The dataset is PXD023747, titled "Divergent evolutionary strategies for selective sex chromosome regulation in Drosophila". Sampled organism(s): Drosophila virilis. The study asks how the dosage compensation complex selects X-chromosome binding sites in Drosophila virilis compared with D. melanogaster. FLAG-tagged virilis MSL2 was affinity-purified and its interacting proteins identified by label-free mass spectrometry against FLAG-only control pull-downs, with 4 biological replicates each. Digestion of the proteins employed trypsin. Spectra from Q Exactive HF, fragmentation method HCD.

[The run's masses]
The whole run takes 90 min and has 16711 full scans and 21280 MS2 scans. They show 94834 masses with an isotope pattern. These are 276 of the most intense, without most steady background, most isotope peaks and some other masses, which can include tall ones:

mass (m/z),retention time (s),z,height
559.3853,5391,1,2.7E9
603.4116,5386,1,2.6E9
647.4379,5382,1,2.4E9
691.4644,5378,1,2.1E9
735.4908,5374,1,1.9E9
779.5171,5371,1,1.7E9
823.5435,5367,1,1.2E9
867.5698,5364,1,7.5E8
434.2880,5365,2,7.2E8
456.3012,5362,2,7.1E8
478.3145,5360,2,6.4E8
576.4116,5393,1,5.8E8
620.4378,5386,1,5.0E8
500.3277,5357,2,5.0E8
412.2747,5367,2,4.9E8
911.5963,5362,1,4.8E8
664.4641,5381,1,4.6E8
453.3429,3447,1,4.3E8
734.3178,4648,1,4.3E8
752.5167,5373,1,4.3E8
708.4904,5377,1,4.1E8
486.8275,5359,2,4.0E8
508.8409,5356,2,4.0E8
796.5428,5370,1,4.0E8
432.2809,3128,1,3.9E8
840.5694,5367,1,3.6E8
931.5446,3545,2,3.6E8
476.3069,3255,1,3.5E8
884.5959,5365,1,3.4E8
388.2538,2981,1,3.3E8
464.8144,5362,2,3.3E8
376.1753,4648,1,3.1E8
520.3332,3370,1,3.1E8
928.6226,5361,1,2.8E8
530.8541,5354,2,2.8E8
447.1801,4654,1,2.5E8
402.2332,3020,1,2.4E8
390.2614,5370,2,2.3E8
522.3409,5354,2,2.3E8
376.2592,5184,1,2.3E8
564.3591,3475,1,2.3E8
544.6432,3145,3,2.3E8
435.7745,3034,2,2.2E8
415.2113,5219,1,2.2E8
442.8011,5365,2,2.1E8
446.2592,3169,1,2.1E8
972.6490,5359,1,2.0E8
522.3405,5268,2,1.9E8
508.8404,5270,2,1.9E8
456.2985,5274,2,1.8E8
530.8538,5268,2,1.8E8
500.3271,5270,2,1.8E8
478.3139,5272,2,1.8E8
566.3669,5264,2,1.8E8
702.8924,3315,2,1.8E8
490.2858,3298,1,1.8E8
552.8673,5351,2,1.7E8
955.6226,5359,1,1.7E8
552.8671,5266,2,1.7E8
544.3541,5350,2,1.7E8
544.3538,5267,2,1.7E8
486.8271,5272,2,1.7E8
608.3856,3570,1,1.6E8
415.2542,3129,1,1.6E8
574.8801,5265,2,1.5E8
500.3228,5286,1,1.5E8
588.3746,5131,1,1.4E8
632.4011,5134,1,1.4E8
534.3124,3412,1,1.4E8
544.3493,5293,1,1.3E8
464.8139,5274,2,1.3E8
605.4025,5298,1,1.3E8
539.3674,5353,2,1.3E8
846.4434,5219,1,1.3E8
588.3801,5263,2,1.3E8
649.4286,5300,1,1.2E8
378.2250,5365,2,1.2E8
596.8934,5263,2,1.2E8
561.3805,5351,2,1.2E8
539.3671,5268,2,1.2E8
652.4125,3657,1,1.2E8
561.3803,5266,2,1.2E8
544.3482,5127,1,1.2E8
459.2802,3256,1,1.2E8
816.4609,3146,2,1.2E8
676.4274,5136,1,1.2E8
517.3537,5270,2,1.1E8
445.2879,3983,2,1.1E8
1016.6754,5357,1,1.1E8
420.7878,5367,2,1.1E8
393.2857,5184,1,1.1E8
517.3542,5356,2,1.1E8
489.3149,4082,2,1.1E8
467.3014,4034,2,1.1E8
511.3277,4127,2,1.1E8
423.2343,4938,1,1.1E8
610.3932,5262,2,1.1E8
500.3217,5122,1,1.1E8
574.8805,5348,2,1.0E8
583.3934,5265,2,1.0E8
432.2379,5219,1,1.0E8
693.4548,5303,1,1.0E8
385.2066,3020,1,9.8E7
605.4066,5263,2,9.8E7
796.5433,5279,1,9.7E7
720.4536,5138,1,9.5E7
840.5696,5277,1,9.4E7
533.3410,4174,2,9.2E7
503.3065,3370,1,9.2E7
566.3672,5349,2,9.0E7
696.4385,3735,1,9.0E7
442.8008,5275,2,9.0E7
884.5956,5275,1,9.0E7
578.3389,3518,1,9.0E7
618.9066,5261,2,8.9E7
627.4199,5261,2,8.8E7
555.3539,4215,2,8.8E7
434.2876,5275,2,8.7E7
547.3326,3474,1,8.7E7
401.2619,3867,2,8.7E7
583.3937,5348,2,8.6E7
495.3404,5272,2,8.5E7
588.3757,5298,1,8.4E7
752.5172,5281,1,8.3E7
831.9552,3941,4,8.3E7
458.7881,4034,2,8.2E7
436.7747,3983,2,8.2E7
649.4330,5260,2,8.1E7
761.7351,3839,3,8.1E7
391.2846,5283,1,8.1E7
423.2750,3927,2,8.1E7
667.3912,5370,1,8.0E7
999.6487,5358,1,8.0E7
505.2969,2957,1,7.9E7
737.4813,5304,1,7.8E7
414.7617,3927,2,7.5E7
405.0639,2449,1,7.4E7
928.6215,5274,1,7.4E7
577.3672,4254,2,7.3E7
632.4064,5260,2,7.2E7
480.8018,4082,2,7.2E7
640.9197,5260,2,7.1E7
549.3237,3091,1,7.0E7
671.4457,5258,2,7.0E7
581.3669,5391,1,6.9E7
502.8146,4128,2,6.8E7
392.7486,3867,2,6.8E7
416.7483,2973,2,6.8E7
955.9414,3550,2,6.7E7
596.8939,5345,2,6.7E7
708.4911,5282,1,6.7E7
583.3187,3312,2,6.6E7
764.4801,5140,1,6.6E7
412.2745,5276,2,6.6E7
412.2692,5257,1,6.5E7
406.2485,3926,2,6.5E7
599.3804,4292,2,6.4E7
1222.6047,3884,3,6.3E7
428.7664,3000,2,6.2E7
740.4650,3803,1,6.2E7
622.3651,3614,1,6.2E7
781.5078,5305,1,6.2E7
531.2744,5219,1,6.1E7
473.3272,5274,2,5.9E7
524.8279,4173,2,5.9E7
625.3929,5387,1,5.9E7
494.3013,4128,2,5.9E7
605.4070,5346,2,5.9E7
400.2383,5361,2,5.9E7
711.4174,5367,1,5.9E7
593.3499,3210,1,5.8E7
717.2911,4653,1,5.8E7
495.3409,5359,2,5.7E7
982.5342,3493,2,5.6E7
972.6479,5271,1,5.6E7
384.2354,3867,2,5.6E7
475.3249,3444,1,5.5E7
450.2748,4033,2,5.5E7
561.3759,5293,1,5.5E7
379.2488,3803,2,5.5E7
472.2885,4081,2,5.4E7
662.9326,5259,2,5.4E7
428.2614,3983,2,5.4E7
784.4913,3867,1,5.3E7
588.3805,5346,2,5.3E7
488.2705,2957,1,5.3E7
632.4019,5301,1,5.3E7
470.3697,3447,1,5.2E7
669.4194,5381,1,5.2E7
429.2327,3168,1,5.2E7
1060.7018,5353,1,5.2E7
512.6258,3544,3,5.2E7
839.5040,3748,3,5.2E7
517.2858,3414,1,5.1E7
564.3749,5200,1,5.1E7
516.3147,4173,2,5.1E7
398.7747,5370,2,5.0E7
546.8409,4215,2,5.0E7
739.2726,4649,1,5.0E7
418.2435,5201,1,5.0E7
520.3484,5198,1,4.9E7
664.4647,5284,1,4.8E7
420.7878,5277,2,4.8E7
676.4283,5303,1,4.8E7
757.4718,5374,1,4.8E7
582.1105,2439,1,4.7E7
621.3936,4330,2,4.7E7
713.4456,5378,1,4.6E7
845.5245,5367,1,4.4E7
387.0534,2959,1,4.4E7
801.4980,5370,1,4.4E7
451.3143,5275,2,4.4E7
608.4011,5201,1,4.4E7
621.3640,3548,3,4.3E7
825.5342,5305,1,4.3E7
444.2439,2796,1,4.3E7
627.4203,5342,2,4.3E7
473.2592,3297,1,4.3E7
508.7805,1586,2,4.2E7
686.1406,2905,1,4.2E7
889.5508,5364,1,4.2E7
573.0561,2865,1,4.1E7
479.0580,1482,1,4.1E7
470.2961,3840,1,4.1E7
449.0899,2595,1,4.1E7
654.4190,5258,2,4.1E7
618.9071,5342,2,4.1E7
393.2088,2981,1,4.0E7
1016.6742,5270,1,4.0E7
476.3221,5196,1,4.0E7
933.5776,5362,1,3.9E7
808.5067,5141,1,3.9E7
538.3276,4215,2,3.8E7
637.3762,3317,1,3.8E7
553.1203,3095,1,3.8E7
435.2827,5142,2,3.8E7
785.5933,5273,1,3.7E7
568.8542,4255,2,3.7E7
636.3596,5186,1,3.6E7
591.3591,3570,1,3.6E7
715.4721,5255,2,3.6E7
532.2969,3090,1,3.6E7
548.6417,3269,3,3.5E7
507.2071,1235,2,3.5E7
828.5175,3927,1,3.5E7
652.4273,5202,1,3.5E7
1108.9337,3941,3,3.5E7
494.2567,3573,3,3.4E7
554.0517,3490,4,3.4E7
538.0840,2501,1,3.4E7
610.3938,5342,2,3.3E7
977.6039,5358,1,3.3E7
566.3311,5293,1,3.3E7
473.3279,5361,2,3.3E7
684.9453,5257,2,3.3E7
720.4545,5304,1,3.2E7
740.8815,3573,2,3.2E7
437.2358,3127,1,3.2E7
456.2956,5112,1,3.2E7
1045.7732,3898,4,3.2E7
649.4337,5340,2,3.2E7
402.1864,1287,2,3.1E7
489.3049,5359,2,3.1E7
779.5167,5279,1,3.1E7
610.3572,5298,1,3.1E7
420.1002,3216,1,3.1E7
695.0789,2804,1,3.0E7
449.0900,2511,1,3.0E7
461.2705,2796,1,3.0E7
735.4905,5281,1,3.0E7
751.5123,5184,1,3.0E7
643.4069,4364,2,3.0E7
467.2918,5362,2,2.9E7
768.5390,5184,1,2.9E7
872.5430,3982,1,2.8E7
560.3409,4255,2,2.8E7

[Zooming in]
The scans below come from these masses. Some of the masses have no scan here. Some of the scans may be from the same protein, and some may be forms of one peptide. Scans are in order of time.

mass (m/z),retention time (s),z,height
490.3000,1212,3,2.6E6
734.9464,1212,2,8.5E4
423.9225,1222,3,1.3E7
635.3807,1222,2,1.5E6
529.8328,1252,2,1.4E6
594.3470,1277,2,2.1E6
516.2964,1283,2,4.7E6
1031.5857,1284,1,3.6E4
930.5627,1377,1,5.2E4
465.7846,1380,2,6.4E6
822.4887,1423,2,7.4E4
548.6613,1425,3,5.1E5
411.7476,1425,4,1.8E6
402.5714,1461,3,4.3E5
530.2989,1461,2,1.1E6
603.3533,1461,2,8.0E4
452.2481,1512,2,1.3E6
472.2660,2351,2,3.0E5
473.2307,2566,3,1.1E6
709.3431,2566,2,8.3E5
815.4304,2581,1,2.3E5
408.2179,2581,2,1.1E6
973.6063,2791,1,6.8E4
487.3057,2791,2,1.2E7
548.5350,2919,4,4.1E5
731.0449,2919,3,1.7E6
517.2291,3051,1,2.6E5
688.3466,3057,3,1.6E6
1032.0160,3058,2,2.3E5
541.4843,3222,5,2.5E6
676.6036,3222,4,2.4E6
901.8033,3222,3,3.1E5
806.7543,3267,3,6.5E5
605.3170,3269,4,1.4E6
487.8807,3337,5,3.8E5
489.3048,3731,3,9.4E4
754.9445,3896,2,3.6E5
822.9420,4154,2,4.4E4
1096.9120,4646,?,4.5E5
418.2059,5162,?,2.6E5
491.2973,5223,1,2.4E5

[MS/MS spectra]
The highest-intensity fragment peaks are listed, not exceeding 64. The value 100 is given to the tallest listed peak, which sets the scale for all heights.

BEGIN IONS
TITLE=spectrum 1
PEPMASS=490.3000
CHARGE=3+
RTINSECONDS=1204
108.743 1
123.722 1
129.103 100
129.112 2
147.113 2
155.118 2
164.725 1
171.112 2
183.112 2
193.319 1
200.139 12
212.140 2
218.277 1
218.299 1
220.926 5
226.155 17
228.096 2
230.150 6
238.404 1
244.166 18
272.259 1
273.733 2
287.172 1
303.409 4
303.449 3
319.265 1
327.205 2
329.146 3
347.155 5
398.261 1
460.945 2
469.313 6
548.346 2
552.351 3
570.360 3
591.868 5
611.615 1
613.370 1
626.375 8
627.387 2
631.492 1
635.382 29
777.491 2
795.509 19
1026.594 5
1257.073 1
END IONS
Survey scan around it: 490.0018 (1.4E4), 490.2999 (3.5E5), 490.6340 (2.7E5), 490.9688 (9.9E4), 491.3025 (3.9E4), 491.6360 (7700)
Assignment: AKSSATKPKTPKPK
Posterior probability: 99%
Also possible: -
Peak identities: y1 147.113; y2 244.166; y4 469.313; y5 570.360; y7 795.509; y7^2 398.261; y10^2 548.346; y11^2 591.868; y12^2 635.382; b2 200.139; b3 287.172; b12^2 613.370; y1-H2O 129.103; y2-H2O 226.155; y5-H2O 552.351; y7-H2O 777.491; y12-H2O^2 626.375; b2-NH3 183.112; internal TKP 327.205; internal SSAT 347.155

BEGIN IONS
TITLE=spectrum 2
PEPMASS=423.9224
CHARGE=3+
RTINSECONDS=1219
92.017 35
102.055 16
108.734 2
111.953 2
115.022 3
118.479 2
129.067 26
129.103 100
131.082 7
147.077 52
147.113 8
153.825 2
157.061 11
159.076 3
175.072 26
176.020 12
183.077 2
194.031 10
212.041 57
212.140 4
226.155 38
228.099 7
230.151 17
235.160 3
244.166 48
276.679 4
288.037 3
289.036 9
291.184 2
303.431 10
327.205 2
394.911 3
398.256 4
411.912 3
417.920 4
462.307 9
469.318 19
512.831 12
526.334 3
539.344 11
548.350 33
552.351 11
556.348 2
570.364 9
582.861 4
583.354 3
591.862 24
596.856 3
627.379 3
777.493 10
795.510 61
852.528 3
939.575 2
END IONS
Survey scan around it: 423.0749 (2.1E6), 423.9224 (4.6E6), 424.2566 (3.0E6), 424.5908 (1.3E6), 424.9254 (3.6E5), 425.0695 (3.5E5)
Compared with scan 1, this peptide measures about 199.13 Da lighter. The peaks in common include that scan's y1, y2, y4, y5, y7, y7^2, y10^2 and y11^2.
Assignment: SSATKPKTPKPK
Posterior probability: 99%
Also possible: -
Peak identities: y1 147.113; y2 244.166; y4 469.318; y4^2 235.160; y5 570.364; y7 795.510; y7^2 398.256; y8^2 462.307; y9^2 512.831; y10^2 548.350; y11^2 591.862; y11^3 394.911; b2 175.072; y1-H2O 129.103; y2-H2O 226.155; y5-H2O 552.351; y5-H2O^2 276.679; y7-H2O 777.493; y10-H2O^2 539.344; y11-H2O^2 582.861; y11-NH3^2 583.354; b2-H2O 157.061; b3-H2O 228.099; a2 147.077; p-H2O^3 417.920; internal SA-CO 131.082; internal SA 159.076; internal TK-H2O 212.140; internal TK 230.151; internal TKP 327.205

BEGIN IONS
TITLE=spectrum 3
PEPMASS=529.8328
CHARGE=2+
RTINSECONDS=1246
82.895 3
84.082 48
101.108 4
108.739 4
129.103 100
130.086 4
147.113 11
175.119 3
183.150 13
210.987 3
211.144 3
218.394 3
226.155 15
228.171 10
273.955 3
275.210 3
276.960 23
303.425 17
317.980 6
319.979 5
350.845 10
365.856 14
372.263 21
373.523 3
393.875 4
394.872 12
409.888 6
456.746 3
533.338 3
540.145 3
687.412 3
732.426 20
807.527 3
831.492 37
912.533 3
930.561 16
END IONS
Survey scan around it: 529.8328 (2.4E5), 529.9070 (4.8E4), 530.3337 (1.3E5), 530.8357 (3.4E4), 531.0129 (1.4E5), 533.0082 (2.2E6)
Assignment: KVVSATTPKK
Posterior probability: 99%
Also possible: -
Peak identities: y1 147.113; y2 275.210; y3 372.263; y7 732.426; y8 831.492; y9 930.561; b2 228.171; b7 687.412; y1-H2O 129.103; y1-NH3 130.086; b2-NH3 211.144; a1 101.108; imm K-NH3 84.082

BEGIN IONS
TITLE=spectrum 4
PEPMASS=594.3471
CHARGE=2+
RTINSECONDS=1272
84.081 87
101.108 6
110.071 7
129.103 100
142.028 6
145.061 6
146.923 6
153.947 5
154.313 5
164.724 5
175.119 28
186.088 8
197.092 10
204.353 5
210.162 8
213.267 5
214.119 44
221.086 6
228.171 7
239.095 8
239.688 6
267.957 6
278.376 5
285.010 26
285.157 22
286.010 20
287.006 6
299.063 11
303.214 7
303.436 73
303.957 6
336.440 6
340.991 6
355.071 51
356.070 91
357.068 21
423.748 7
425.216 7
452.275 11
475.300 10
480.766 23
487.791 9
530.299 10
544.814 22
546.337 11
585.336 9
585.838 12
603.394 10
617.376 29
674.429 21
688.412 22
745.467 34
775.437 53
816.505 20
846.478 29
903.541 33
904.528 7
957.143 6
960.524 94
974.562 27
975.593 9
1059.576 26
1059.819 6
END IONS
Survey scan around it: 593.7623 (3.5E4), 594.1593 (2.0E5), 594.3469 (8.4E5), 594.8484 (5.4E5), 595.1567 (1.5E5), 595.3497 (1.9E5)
Assignment: KVNASAAAATKR
Posterior probability: 95%
Also possible: VNASAAAATKRK (confidence 5%)
The evidence is split between these peptides.
Peak identities under the best match: y1 175.119; y2 303.214; y4 475.300; y5 546.337; y6 617.376; y7 688.412; y8 775.437; y9 846.478; y9^2 423.748; y10 960.524; y10^2 480.766; y11^2 530.299; b2 228.171; b2-H2O 210.162; a1 101.108; p-H2O^2 585.336; p-NH3^2 585.838; internal AAA 214.119; internal VNA 285.157; imm K-NH3 84.081

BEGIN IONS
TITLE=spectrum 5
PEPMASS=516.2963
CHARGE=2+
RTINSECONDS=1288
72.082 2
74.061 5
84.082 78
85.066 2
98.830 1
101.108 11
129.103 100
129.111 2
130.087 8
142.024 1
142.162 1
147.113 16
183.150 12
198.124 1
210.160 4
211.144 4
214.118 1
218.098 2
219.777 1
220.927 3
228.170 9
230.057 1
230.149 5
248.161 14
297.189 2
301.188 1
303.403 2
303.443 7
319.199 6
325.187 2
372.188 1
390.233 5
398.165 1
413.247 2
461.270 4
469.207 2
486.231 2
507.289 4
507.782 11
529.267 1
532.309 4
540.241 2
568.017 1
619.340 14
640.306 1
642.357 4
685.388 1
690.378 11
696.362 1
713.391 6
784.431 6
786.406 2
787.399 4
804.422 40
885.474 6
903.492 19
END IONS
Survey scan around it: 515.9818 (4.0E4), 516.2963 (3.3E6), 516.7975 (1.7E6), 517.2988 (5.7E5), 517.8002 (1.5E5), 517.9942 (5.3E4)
Compared with scan 4, this peptide measures about 156.10 Da lighter. The peaks in common include that scan's b2. Shifted by that mass: that scan's y2 to 147.113 (y1 here), y4 to 319.199 (y3 here), y5 to 390.233 (y4 here), y6 to 461.270 (y5 here), y7 to 532.309 (y6 here).
Assignment: KVNASAAAATK
Posterior probability: 99%
Also possible: -
Peak identities: y1 147.113; y2 248.161; y3 319.199; y4 390.233; y5 461.270; y6 532.309; y7 619.340; y8 690.378; y9 804.422; y10 903.492; b2 228.170; b4 413.247; b7 642.357; b8 713.391; b9 784.431; b10 885.474; y1-H2O 129.103; y1-NH3 130.087; y2-H2O 230.149; y3-H2O 301.188; y9-H2O 786.406; y9-NH3 787.399; b2-H2O 210.160; b2-NH3 211.144; b3-NH3 325.187; b8-NH3 696.362; a1 101.108; p-H2O^2 507.289; p-NH3^2 507.782; internal VN 214.118; internal VNAS 372.188; imm V 72.082; imm T 74.061; imm K-NH3 84.082

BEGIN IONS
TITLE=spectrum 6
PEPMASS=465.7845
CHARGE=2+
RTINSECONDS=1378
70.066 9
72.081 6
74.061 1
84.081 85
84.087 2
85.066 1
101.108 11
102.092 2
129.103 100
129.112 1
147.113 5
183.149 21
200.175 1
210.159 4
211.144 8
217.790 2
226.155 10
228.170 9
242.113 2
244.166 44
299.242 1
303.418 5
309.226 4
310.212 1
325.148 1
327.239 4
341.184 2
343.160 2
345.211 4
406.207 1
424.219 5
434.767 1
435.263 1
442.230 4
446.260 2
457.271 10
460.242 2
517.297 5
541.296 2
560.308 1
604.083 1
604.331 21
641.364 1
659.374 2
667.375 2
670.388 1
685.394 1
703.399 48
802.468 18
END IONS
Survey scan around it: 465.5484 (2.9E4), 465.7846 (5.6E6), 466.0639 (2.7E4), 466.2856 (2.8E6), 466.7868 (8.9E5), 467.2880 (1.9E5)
Compared with scan 3, this peptide measures about 128.10 Da lighter. Recurring here: scan 3's b2 and y1. Shifted by that mass: that scan's y3 to 244.166 (y2 here), y7 to 604.331 (y6 here), y8 to 703.399 (y7 here), y9 to 802.468 (y8 here).
Assignment: KVVSATTPK
Posterior probability: 99%
Also possible: -
Peak identities: y1 147.113; y2 244.166; y3 345.211; y4 446.260; y5 517.297; y6 604.331; y7 703.399; y8 802.468; b2 228.170; b3 327.239; y1-H2O 129.103; y2-H2O 226.155; y7-H2O 685.394; b2-H2O 210.159; b2-NH3 211.144; b3-H2O 309.226; b3-NH3 310.212; a1 101.108; a2 200.175; a3 299.242; p-NH3^2 457.271; imm P 70.066; imm V 72.081; imm T 74.061; imm K-NH3 84.081

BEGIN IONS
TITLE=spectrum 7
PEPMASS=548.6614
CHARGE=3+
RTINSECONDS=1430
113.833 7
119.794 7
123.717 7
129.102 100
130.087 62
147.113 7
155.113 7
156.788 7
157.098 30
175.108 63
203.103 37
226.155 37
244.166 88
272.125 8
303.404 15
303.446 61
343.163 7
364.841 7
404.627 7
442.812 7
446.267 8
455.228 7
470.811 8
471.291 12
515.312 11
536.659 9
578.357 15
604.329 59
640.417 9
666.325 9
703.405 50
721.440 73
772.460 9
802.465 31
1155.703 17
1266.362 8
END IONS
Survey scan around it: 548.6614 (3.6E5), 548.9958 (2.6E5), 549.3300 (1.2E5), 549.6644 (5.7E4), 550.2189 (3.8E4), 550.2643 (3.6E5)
Compared with scan 6, the neutral mass is about 713.41 Da heavier. The peaks in common include scan 6's y1, y2, y4, y6, y7 and y8.
Assignment: TTSAKPKKVVSATTPK
Posterior probability: 99%
Also possible: -
Peak identities: y1 147.113; y2 244.166; y4 446.267; y6 604.329; y7 703.405; y8 802.465; y11 1155.703; y11^2 578.357; y14^2 721.440; b2 203.103; b9^2 471.291; y1-H2O 129.102; y1-NH3 130.087; y2-H2O 226.155; b3-H2O 272.125; b4-H2O 343.163; a2 175.108

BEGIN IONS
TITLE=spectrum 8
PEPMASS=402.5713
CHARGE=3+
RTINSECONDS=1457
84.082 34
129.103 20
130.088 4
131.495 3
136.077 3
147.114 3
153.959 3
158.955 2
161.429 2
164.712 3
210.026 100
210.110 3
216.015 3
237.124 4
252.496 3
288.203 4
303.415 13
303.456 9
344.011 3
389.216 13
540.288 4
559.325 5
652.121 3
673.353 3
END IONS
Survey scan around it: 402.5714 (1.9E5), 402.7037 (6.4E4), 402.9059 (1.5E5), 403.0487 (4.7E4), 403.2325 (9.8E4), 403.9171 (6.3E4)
Assignment: KYLKNAVANGK
Posterior probability: 90%
Also possible: -
Peak identities: y1 147.114; y4 389.216; y6 559.325; y7 673.353; y1-H2O 129.103; y1-NH3 130.088; imm K-NH3 84.082; imm Y 136.077

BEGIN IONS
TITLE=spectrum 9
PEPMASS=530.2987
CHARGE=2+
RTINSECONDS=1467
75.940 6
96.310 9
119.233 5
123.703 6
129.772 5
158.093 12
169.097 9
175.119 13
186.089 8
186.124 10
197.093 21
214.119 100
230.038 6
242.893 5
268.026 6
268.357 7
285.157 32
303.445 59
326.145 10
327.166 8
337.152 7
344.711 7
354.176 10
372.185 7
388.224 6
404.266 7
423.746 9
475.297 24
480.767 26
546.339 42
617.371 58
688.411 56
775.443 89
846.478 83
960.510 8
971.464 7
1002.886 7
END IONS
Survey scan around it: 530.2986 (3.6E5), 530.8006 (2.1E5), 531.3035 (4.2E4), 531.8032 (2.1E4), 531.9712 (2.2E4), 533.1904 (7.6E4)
Against scan 4, the neutral mass is about 128.10 Da lighter. Shared peaks include that scan's y5, y6, y7, y8, y9, y9^2, y10 and y10^2.
Assignment: VNASAAAATKR
Posterior probability: 99%
Also possible: -
Peak identities: y1 175.119; y3 404.266; y4 475.297; y5 546.339; y6 617.371; y7 688.411; y7^2 344.711; y8 775.443; y8^2 388.224; y9 846.478; y9^2 423.746; y10 960.510; y10^2 480.767; b2 214.119; b3 285.157; b4 372.185; y1-NH3 158.093; b2-NH3 197.093; b4-H2O 354.176; a2 186.124; internal NA 186.089

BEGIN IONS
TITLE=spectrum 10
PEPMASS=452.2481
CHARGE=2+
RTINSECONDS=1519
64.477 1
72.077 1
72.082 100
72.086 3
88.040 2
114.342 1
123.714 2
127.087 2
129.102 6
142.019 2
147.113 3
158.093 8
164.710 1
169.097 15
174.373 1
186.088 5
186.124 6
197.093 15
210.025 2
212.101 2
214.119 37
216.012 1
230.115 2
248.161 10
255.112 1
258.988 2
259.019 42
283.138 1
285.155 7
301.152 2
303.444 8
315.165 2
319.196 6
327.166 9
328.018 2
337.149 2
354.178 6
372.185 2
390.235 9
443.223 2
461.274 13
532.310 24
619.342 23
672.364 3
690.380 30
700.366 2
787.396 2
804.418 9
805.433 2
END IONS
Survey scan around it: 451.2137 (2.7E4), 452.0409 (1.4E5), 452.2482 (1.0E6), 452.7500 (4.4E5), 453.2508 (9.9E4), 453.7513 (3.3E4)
Relative to scan 5, this peptide measures about 128.10 Da lighter. Recurring here: scan 5's y2, y3, y4, y5, y6, y7, y8 and y9. Shifted by that mass: scan 5's b4 to 285.155 (b3 here).
Assignment: VNASAAAATK
Posterior probability: 99%
Also possible: -
Peak identities: y1 147.113; y2 248.161; y3 319.196; y4 390.235; y5 461.274; y6 532.310; y7 619.342; y8 690.380; y9 804.418; b2 214.119; b3 285.155; b4 372.185; b5 443.223; y1-H2O 129.102; y8-H2O 672.364; y9-NH3 787.396; b2-NH3 197.093; b4-H2O 354.178; a2 186.124; internal NA-CO 158.093; internal NA 186.088; internal ASA 230.115; internal ASAA 301.152; internal AAAT 315.165; imm V 72.082

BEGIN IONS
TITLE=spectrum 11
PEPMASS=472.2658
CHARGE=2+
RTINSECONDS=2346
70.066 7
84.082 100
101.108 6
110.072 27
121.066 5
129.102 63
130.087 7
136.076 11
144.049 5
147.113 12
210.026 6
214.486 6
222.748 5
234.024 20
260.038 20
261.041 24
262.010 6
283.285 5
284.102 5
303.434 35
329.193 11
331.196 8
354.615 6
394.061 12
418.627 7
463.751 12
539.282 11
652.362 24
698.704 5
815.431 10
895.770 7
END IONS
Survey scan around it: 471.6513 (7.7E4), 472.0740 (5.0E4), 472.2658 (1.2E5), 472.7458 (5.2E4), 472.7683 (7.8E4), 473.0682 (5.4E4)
Assignment: KYIGATYK
Posterior probability: 99%
Also possible: -
Peak identities: y1 147.113; y5 539.282; y6 652.362; y7 815.431; y1-H2O 129.102; y1-NH3 130.087; a1 101.108; p-NH3^2 463.751; imm K-NH3 84.082; imm Y 136.076

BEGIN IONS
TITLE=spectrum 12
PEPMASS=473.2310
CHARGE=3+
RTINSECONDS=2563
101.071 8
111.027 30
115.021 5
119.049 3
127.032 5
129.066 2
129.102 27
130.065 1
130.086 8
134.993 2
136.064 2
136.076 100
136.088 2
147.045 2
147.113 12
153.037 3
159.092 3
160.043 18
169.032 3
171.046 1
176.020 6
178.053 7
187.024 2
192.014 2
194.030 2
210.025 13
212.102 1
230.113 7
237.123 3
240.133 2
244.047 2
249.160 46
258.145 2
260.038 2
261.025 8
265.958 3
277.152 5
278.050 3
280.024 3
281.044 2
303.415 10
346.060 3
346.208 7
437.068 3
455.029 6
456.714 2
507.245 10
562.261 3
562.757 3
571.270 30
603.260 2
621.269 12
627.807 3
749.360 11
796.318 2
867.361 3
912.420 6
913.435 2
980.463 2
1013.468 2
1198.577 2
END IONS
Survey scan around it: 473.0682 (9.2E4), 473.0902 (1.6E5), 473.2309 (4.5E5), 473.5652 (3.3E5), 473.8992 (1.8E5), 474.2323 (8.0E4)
Assignment: YIGATYKC[+57.0215]DAQK
Posterior probability: 99%
Also possible: -
Peak identities: y1 147.113; y3 346.208; y5 621.269; y6 749.360; y7 912.420; y7^2 456.714; y8 1013.468; y8^2 507.245; y10^2 571.270; y11^2 627.807; b2 277.152; y1-H2O 129.102; y1-NH3 130.086; y2-NH3 258.145; y5-H2O 603.260; y10-H2O^2 562.261; y10-NH3^2 562.757; a2 249.160; internal GA 129.066; internal GAT-H2O 212.102; internal GAT 230.113; imm Q 101.071; imm Y 136.076

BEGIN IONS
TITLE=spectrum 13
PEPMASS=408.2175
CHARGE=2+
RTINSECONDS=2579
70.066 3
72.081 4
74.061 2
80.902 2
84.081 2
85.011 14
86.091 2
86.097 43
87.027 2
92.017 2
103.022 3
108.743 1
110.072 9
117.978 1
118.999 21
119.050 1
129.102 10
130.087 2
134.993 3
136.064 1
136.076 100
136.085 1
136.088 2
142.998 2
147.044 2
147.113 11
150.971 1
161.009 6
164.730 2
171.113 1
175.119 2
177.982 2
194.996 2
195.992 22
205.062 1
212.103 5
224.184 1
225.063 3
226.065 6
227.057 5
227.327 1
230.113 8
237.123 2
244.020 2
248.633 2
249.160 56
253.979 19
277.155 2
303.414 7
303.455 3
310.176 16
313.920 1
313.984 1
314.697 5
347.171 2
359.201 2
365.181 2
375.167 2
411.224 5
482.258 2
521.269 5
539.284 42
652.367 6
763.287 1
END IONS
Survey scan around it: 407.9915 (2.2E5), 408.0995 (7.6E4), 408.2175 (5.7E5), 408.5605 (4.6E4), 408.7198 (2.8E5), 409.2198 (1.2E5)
Against scan 11, this peptide measures about 128.10 Da lighter. Shared peaks include that scan's y1, y5 and y6.
Assignment: YIGATYK
Posterior probability: 99%
Also possible: -
Peak identities: y1 147.113; y2 310.176; y3 411.224; y4 482.258; y5 539.284; y6 652.367; b2 277.155; y1-H2O 129.102; y1-NH3 130.087; y5-H2O 521.269; a2 249.160; internal IG 171.113; internal GAT-H2O 212.103; internal GAT 230.113; imm T 74.061; imm K-NH3 84.081; imm L/I 86.097; imm Y 136.076

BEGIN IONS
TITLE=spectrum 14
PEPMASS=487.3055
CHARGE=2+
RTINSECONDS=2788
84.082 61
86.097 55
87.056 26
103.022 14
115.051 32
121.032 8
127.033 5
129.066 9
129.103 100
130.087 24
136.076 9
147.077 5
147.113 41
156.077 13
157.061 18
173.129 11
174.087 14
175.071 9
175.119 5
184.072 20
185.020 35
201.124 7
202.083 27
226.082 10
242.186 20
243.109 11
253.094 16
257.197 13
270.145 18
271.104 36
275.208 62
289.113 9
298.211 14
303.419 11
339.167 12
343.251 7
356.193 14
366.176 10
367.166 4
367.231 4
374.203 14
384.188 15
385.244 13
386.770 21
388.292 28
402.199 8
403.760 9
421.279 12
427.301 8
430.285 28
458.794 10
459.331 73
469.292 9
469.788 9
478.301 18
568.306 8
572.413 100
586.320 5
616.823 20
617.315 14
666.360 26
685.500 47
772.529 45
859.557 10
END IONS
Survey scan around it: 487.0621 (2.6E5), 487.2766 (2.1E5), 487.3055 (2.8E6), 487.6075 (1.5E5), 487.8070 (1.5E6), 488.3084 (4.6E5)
Assignment: GGSSLLAIKK
Posterior probability: 99%
Also possible: -
Peak identities: y1 147.113; y2 275.208; y3 388.292; y4 459.331; y5 572.413; y6 685.500; y6^2 343.251; y7 772.529; y7^2 386.770; y8 859.557; y8^2 430.285; y9^2 458.794; b2 115.051; b3 202.083; b4 289.113; b5 402.199; b7 586.320; y1-H2O 129.103; y1-NH3 130.087; y2-H2O 257.197; y8-H2O^2 421.279; b3-H2O 184.072; b4-H2O 271.104; b5-H2O 384.188; b7-H2O 568.306; a2 87.056; a3 174.087; a5 374.203; p-H2O^2 478.301; internal SS-CO 147.077; internal SS-H2O 157.061; internal SL-CO 173.129; internal SS 175.071; internal SL 201.124; internal IK 242.186; internal LLA 298.211; internal SLLA 385.244; imm K-NH3 84.082; imm L/I 86.097

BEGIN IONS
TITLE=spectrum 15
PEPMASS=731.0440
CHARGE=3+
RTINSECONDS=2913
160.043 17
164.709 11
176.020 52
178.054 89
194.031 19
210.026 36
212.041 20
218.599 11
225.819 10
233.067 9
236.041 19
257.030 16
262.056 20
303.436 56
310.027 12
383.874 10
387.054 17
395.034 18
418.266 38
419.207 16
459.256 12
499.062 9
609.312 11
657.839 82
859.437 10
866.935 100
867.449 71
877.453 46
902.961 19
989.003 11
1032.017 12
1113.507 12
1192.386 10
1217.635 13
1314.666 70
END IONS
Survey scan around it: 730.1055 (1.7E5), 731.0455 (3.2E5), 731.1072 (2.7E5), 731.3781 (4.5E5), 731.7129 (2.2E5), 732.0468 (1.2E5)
Assignment: KSTAAPPSHPPTQQMVDASIK
Posterior probability: 90%
Also possible: -
Peak identities: y4 418.266; y11 1217.635; y11^2 609.312; y12 1314.666; y12^2 657.839; y16^2 866.935; y20^2 1032.017; b5 459.256; b9 877.453; b9-H2O 859.437

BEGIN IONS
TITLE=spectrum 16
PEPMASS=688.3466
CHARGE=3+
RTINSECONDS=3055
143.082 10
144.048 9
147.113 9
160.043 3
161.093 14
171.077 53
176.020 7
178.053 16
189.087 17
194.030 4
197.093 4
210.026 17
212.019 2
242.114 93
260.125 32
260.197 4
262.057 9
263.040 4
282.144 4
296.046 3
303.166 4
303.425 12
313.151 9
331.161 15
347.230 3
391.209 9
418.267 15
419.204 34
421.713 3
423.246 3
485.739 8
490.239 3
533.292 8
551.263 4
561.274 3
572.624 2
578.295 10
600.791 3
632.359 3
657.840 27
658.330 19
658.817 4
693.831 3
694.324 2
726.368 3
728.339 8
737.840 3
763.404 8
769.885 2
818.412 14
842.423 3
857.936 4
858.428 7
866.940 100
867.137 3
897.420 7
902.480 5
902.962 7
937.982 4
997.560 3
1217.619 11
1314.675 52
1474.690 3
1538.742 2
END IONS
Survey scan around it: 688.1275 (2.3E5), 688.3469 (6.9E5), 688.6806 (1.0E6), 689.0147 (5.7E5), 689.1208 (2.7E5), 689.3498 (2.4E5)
Against scan 15, the neutral mass is about 128.09 Da lighter. The peaks in common include that scan's y4, y11, y12, y12^2 and y16^2. Moved by the same mass: that scan's b5 to 331.161 (b4 here).
Assignment: STAAPPSHPPTQQMVDASIK
Posterior probability: 99%
Also possible: -
Peak identities: y1 147.113; y2 260.197; y3 347.230; y4 418.267; y5 533.292; y6 632.359; y7 763.404; y11 1217.619; y12 1314.675; y12^2 657.840; y13^2 726.368; y14^2 769.885; y15^2 818.412; y16^2 866.940; y18^2 937.982; b2 189.087; b3 260.125; b4 331.161; y16-H2O^2 857.936; y16-NH3^2 858.428; b2-H2O 171.077; b3-H2O 242.114; b4-H2O 313.151; a2 161.093; a4 303.166; internal AA 143.082; internal PPS 282.144; internal PPSH 419.204

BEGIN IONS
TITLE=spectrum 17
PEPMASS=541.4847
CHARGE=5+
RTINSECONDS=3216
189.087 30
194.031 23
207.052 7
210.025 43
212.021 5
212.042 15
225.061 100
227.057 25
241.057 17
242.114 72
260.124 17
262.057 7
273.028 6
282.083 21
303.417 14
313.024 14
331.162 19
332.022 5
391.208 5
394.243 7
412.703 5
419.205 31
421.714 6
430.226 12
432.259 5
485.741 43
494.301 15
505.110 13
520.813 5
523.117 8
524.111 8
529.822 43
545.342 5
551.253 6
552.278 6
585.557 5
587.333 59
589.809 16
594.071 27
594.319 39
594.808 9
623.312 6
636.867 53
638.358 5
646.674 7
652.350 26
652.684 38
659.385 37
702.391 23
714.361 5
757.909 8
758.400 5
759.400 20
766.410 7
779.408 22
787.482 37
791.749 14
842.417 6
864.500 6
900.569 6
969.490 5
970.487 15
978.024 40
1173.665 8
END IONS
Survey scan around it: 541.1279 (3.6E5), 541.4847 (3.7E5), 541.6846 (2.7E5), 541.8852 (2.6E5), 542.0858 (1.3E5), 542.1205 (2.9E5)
Relative to scan 16, this peptide measures about 640.37 Da heavier. Shared peaks include scan 16's b2, b3 and b4. Moved by the same mass, divided by the ion's charge: that scan's y1 to 787.482 (y6 here), y2 to 900.569 (y7 here), y5 to 1173.665 (y10 here), y12^2 to 978.024 (y17^2 here).
Assignment: STAAPPSHPPTQQMVDASIKNLKER
Posterior probability: 99%
Also possible: -
Peak identities: y3 432.259; y4 545.342; y5 659.385; y6 787.482; y6^2 394.243; y7 900.569; y8^2 494.301; y9^2 529.822; y10 1173.665; y10^2 587.333; y11^2 636.867; y12^2 702.391; y17^2 978.024; y17^3 652.350; y20^3 759.400; y21^3 791.749; b2 189.087; b3 260.124; b4 331.162; y9-H2O^2 520.813; y13-NH3^2 757.909; b3-H2O 242.114; internal PPSH 419.205; internal PPTQQ 552.278; y17^3 isotope 652.684

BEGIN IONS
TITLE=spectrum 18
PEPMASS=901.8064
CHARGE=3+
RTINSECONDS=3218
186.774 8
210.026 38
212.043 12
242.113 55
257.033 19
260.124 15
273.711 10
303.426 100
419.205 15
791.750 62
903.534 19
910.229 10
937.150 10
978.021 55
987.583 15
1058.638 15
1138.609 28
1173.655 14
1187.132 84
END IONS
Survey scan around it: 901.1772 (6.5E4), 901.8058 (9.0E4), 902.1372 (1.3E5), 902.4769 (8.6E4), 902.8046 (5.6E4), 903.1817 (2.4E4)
Same neutral mass as scan 17, in a different charge state and at about the same time. Shared peaks include that scan's b3, y10 and y17^2.
Assignment: STAAPPSHPPTQQMVDASIKNLKER
Posterior probability: 90%
Also possible: -
Peak identities: y8 987.583; y9 1058.638; y10 1173.655; y17^2 978.021; y20^2 1138.609; y21^2 1187.132; b3 260.124; b3-H2O 242.113; internal PPSH 419.205

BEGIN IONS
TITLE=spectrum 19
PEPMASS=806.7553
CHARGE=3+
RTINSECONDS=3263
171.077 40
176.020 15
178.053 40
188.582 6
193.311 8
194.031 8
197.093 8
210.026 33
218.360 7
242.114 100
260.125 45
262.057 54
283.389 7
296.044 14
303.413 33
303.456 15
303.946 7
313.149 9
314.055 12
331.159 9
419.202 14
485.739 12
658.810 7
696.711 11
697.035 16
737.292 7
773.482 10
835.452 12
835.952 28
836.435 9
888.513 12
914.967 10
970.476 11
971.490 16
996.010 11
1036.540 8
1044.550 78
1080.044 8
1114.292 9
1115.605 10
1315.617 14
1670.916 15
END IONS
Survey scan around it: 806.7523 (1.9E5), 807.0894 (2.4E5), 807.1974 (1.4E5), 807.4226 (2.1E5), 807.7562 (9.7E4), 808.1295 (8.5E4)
Against scan 17, the neutral mass is about 285.14 Da lighter. Shared peaks include scan 17's b3 and b4. Shifted by that mass, divided by the ion's charge: that scan's y10 to 888.513 (y8 here), y17^2 to 835.452 (y15^2 here).
Assignment: STAAPPSHPPTQQMVDASIKNLK
Posterior probability: 90%
Also possible: -
Peak identities: y7 773.482; y8 888.513; y15^2 835.452; y18^2 996.010; y19^2 1044.550; y21^2 1115.605; b3 260.125; b4 331.159; b21^2 1080.044; b2-H2O 171.077; b3-H2O 242.114; b4-H2O 313.149; internal PPSH 419.202

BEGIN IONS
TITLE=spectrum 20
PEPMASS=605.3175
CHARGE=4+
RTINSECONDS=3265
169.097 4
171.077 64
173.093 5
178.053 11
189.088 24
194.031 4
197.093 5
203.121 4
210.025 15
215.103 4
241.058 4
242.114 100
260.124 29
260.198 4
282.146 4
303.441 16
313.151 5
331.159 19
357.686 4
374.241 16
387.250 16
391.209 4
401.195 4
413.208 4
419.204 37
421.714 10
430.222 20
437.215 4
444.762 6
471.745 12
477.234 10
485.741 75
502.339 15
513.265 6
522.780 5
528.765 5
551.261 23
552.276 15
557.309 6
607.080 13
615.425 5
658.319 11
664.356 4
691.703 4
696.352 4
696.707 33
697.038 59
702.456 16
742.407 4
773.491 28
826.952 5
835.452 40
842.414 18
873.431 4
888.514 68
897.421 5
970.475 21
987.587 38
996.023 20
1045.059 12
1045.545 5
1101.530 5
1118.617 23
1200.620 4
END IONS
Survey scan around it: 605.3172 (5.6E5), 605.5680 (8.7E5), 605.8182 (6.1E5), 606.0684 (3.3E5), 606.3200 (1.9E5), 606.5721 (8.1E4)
Same neutral mass as scan 19, at another charge and at about the same time. Recurring here: scan 19's b3, b4, y7, y8, y15^2 and y18^2.
Assignment: STAAPPSHPPTQQMVDASIKNLK
Posterior probability: 99%
Also possible: -
Peak identities: y2 260.198; y3 374.241; y4 502.339; y5 615.425; y6 702.456; y7 773.491; y7^2 387.250; y8 888.514; y8^2 444.762; y9 987.587; y10 1118.617; y15^2 835.452; y15^3 557.309; y18^2 996.023; y18^3 664.356; y19^3 696.707; b2 189.088; b3 260.124; b4 331.159; y15-NH3^2 826.952; b2-H2O 171.077; b3-H2O 242.114; b4-H2O 313.151; internal AP 169.097; internal TA 173.093; internal VD 215.103; internal PPS 282.146; internal PPSH 419.204; internal PPTQQ 552.276; y19^3 isotope 697.038

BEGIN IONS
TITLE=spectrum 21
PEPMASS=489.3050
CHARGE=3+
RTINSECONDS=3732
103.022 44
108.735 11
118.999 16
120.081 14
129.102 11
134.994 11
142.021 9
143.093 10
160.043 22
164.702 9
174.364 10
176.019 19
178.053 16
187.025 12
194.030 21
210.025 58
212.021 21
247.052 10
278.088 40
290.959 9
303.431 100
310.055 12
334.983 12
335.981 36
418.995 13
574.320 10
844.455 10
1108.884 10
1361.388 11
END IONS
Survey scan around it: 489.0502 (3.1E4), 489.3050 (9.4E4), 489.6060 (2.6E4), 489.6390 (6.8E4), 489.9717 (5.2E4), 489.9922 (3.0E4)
Assignment: no reliable match

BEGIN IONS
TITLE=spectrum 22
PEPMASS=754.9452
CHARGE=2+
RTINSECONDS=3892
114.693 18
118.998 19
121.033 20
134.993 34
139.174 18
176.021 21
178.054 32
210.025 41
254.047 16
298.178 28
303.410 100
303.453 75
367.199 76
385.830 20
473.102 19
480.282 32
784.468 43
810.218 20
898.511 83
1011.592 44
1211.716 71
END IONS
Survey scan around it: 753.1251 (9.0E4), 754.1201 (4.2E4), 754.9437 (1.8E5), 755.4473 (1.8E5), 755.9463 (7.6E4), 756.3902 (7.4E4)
Assignment: [+42.0106]-AAISLLNPKAEIAR
Posterior probability: 90%
Also possible: -
Peak identities: y7 784.468; y8 898.511; y9 1011.592; y11 1211.716; b3 298.178; b4-H2O 367.199; b5-H2O 480.282

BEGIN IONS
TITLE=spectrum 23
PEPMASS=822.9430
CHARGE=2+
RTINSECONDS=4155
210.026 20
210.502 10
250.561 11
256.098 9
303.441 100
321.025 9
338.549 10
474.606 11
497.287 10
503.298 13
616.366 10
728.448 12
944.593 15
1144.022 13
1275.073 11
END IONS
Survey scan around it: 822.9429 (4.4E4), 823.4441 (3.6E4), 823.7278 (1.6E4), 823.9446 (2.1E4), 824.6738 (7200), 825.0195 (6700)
Assignment: [+42.0106]-MNQADVSKLISQLR
Posterior probability: 60%
Also possible: -
Peak identities: y4 503.298; y5 616.366; y8 944.593

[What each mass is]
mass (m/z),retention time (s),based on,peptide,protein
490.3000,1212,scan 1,AKSSATKPKTPKPK,His1.3 (or a close relative)
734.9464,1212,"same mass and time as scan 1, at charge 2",AKSSATKPKTPKPK,His1.3 (or a close relative)
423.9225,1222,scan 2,SSATKPKTPKPK,His1.3 (or a close relative)
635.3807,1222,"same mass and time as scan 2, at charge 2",SSATKPKTPKPK,His1.3 (or a close relative)
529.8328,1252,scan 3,KVVSATTPKK,His1.3 (or a close relative)
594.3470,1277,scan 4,KVNASAAAATKR,His1.3
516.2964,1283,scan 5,KVNASAAAATK,His1.3
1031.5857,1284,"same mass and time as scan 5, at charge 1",KVNASAAAATK,His1.3
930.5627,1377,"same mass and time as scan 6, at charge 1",KVVSATTPK,His1.3 (or a close relative)
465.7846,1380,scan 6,KVVSATTPK,His1.3 (or a close relative)
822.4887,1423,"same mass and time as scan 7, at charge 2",TTSAKPKKVVSATTPK,His1.3 (or a close relative)
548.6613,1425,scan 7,TTSAKPKKVVSATTPK,His1.3 (or a close relative)
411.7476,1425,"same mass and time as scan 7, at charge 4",TTSAKPKKVVSATTPK,His1.3 (or a close relative)
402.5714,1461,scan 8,KYLKNAVANGK,His1.3 (or a close relative)
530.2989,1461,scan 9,VNASAAAATKR,His1.3
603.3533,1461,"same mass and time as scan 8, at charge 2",KYLKNAVANGK,His1.3 (or a close relative)
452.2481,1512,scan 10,VNASAAAATK,His1.3
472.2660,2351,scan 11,KYIGATYK,His1.3 (or a close relative)
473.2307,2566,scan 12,YIGATYKC[+57.0215]DAQK,His1.3 (or a close relative)
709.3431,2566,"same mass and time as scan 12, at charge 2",YIGATYKC[+57.0215]DAQK,His1.3 (or a close relative)
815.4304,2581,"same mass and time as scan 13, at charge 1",YIGATYK,His1.3 (or a close relative)
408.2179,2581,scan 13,YIGATYK,His1.3 (or a close relative)
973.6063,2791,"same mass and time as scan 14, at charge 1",GGSSLLAIKK,His1.3 (or a close relative)
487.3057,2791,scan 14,GGSSLLAIKK,His1.3 (or a close relative)
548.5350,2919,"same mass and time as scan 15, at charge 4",KSTAAPPSHPPTQQMVDASIK,His1.3 (or a close relative)
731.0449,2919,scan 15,KSTAAPPSHPPTQQMVDASIK,His1.3 (or a close relative)
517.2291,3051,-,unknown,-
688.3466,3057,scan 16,STAAPPSHPPTQQMVDASIK,His1.3 (or a close relative)
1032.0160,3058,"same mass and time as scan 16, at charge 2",STAAPPSHPPTQQMVDASIK,His1.3 (or a close relative)
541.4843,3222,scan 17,STAAPPSHPPTQQMVDASIKNLKER,His1.3 (or a close relative)
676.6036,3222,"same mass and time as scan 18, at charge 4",STAAPPSHPPTQQMVDASIKNLKER,His1.3 (or a close relative)
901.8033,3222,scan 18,STAAPPSHPPTQQMVDASIKNLKER,His1.3 (or a close relative)
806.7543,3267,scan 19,STAAPPSHPPTQQMVDASIKNLK,His1.3 (or a close relative)
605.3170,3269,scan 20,STAAPPSHPPTQQMVDASIKNLK,His1.3 (or a close relative)
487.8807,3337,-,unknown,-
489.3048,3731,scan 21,unknown,-
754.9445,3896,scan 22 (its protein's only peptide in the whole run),[+42.0106]-AAISLLNPKAEIAR,T-complex protein 1 subunit zeta (B4LKF2) (rests on one peptide)
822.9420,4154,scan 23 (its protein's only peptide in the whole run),[+42.0106]-MNQADVSKLISQLR (uncertain),"Large ribosomal subunit protein bL17m (B4MGR0), if the peptide is right (rests on one peptide)"
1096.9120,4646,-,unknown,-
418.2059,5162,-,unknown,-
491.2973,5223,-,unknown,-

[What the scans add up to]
- Scans 1, 2, 3, 4, 5, 6, 7, 8, 9, 10, 11, 12, 13, 14, 15, 16, 17, 18, 19 and 20: 18 peptides of Histone H1.3 (His1.3, Q94972). These scans cover residues 37-84, 91-101, 137-148 and 204-234 of its 250 residues. 14 of the peptides could also come from a close relative.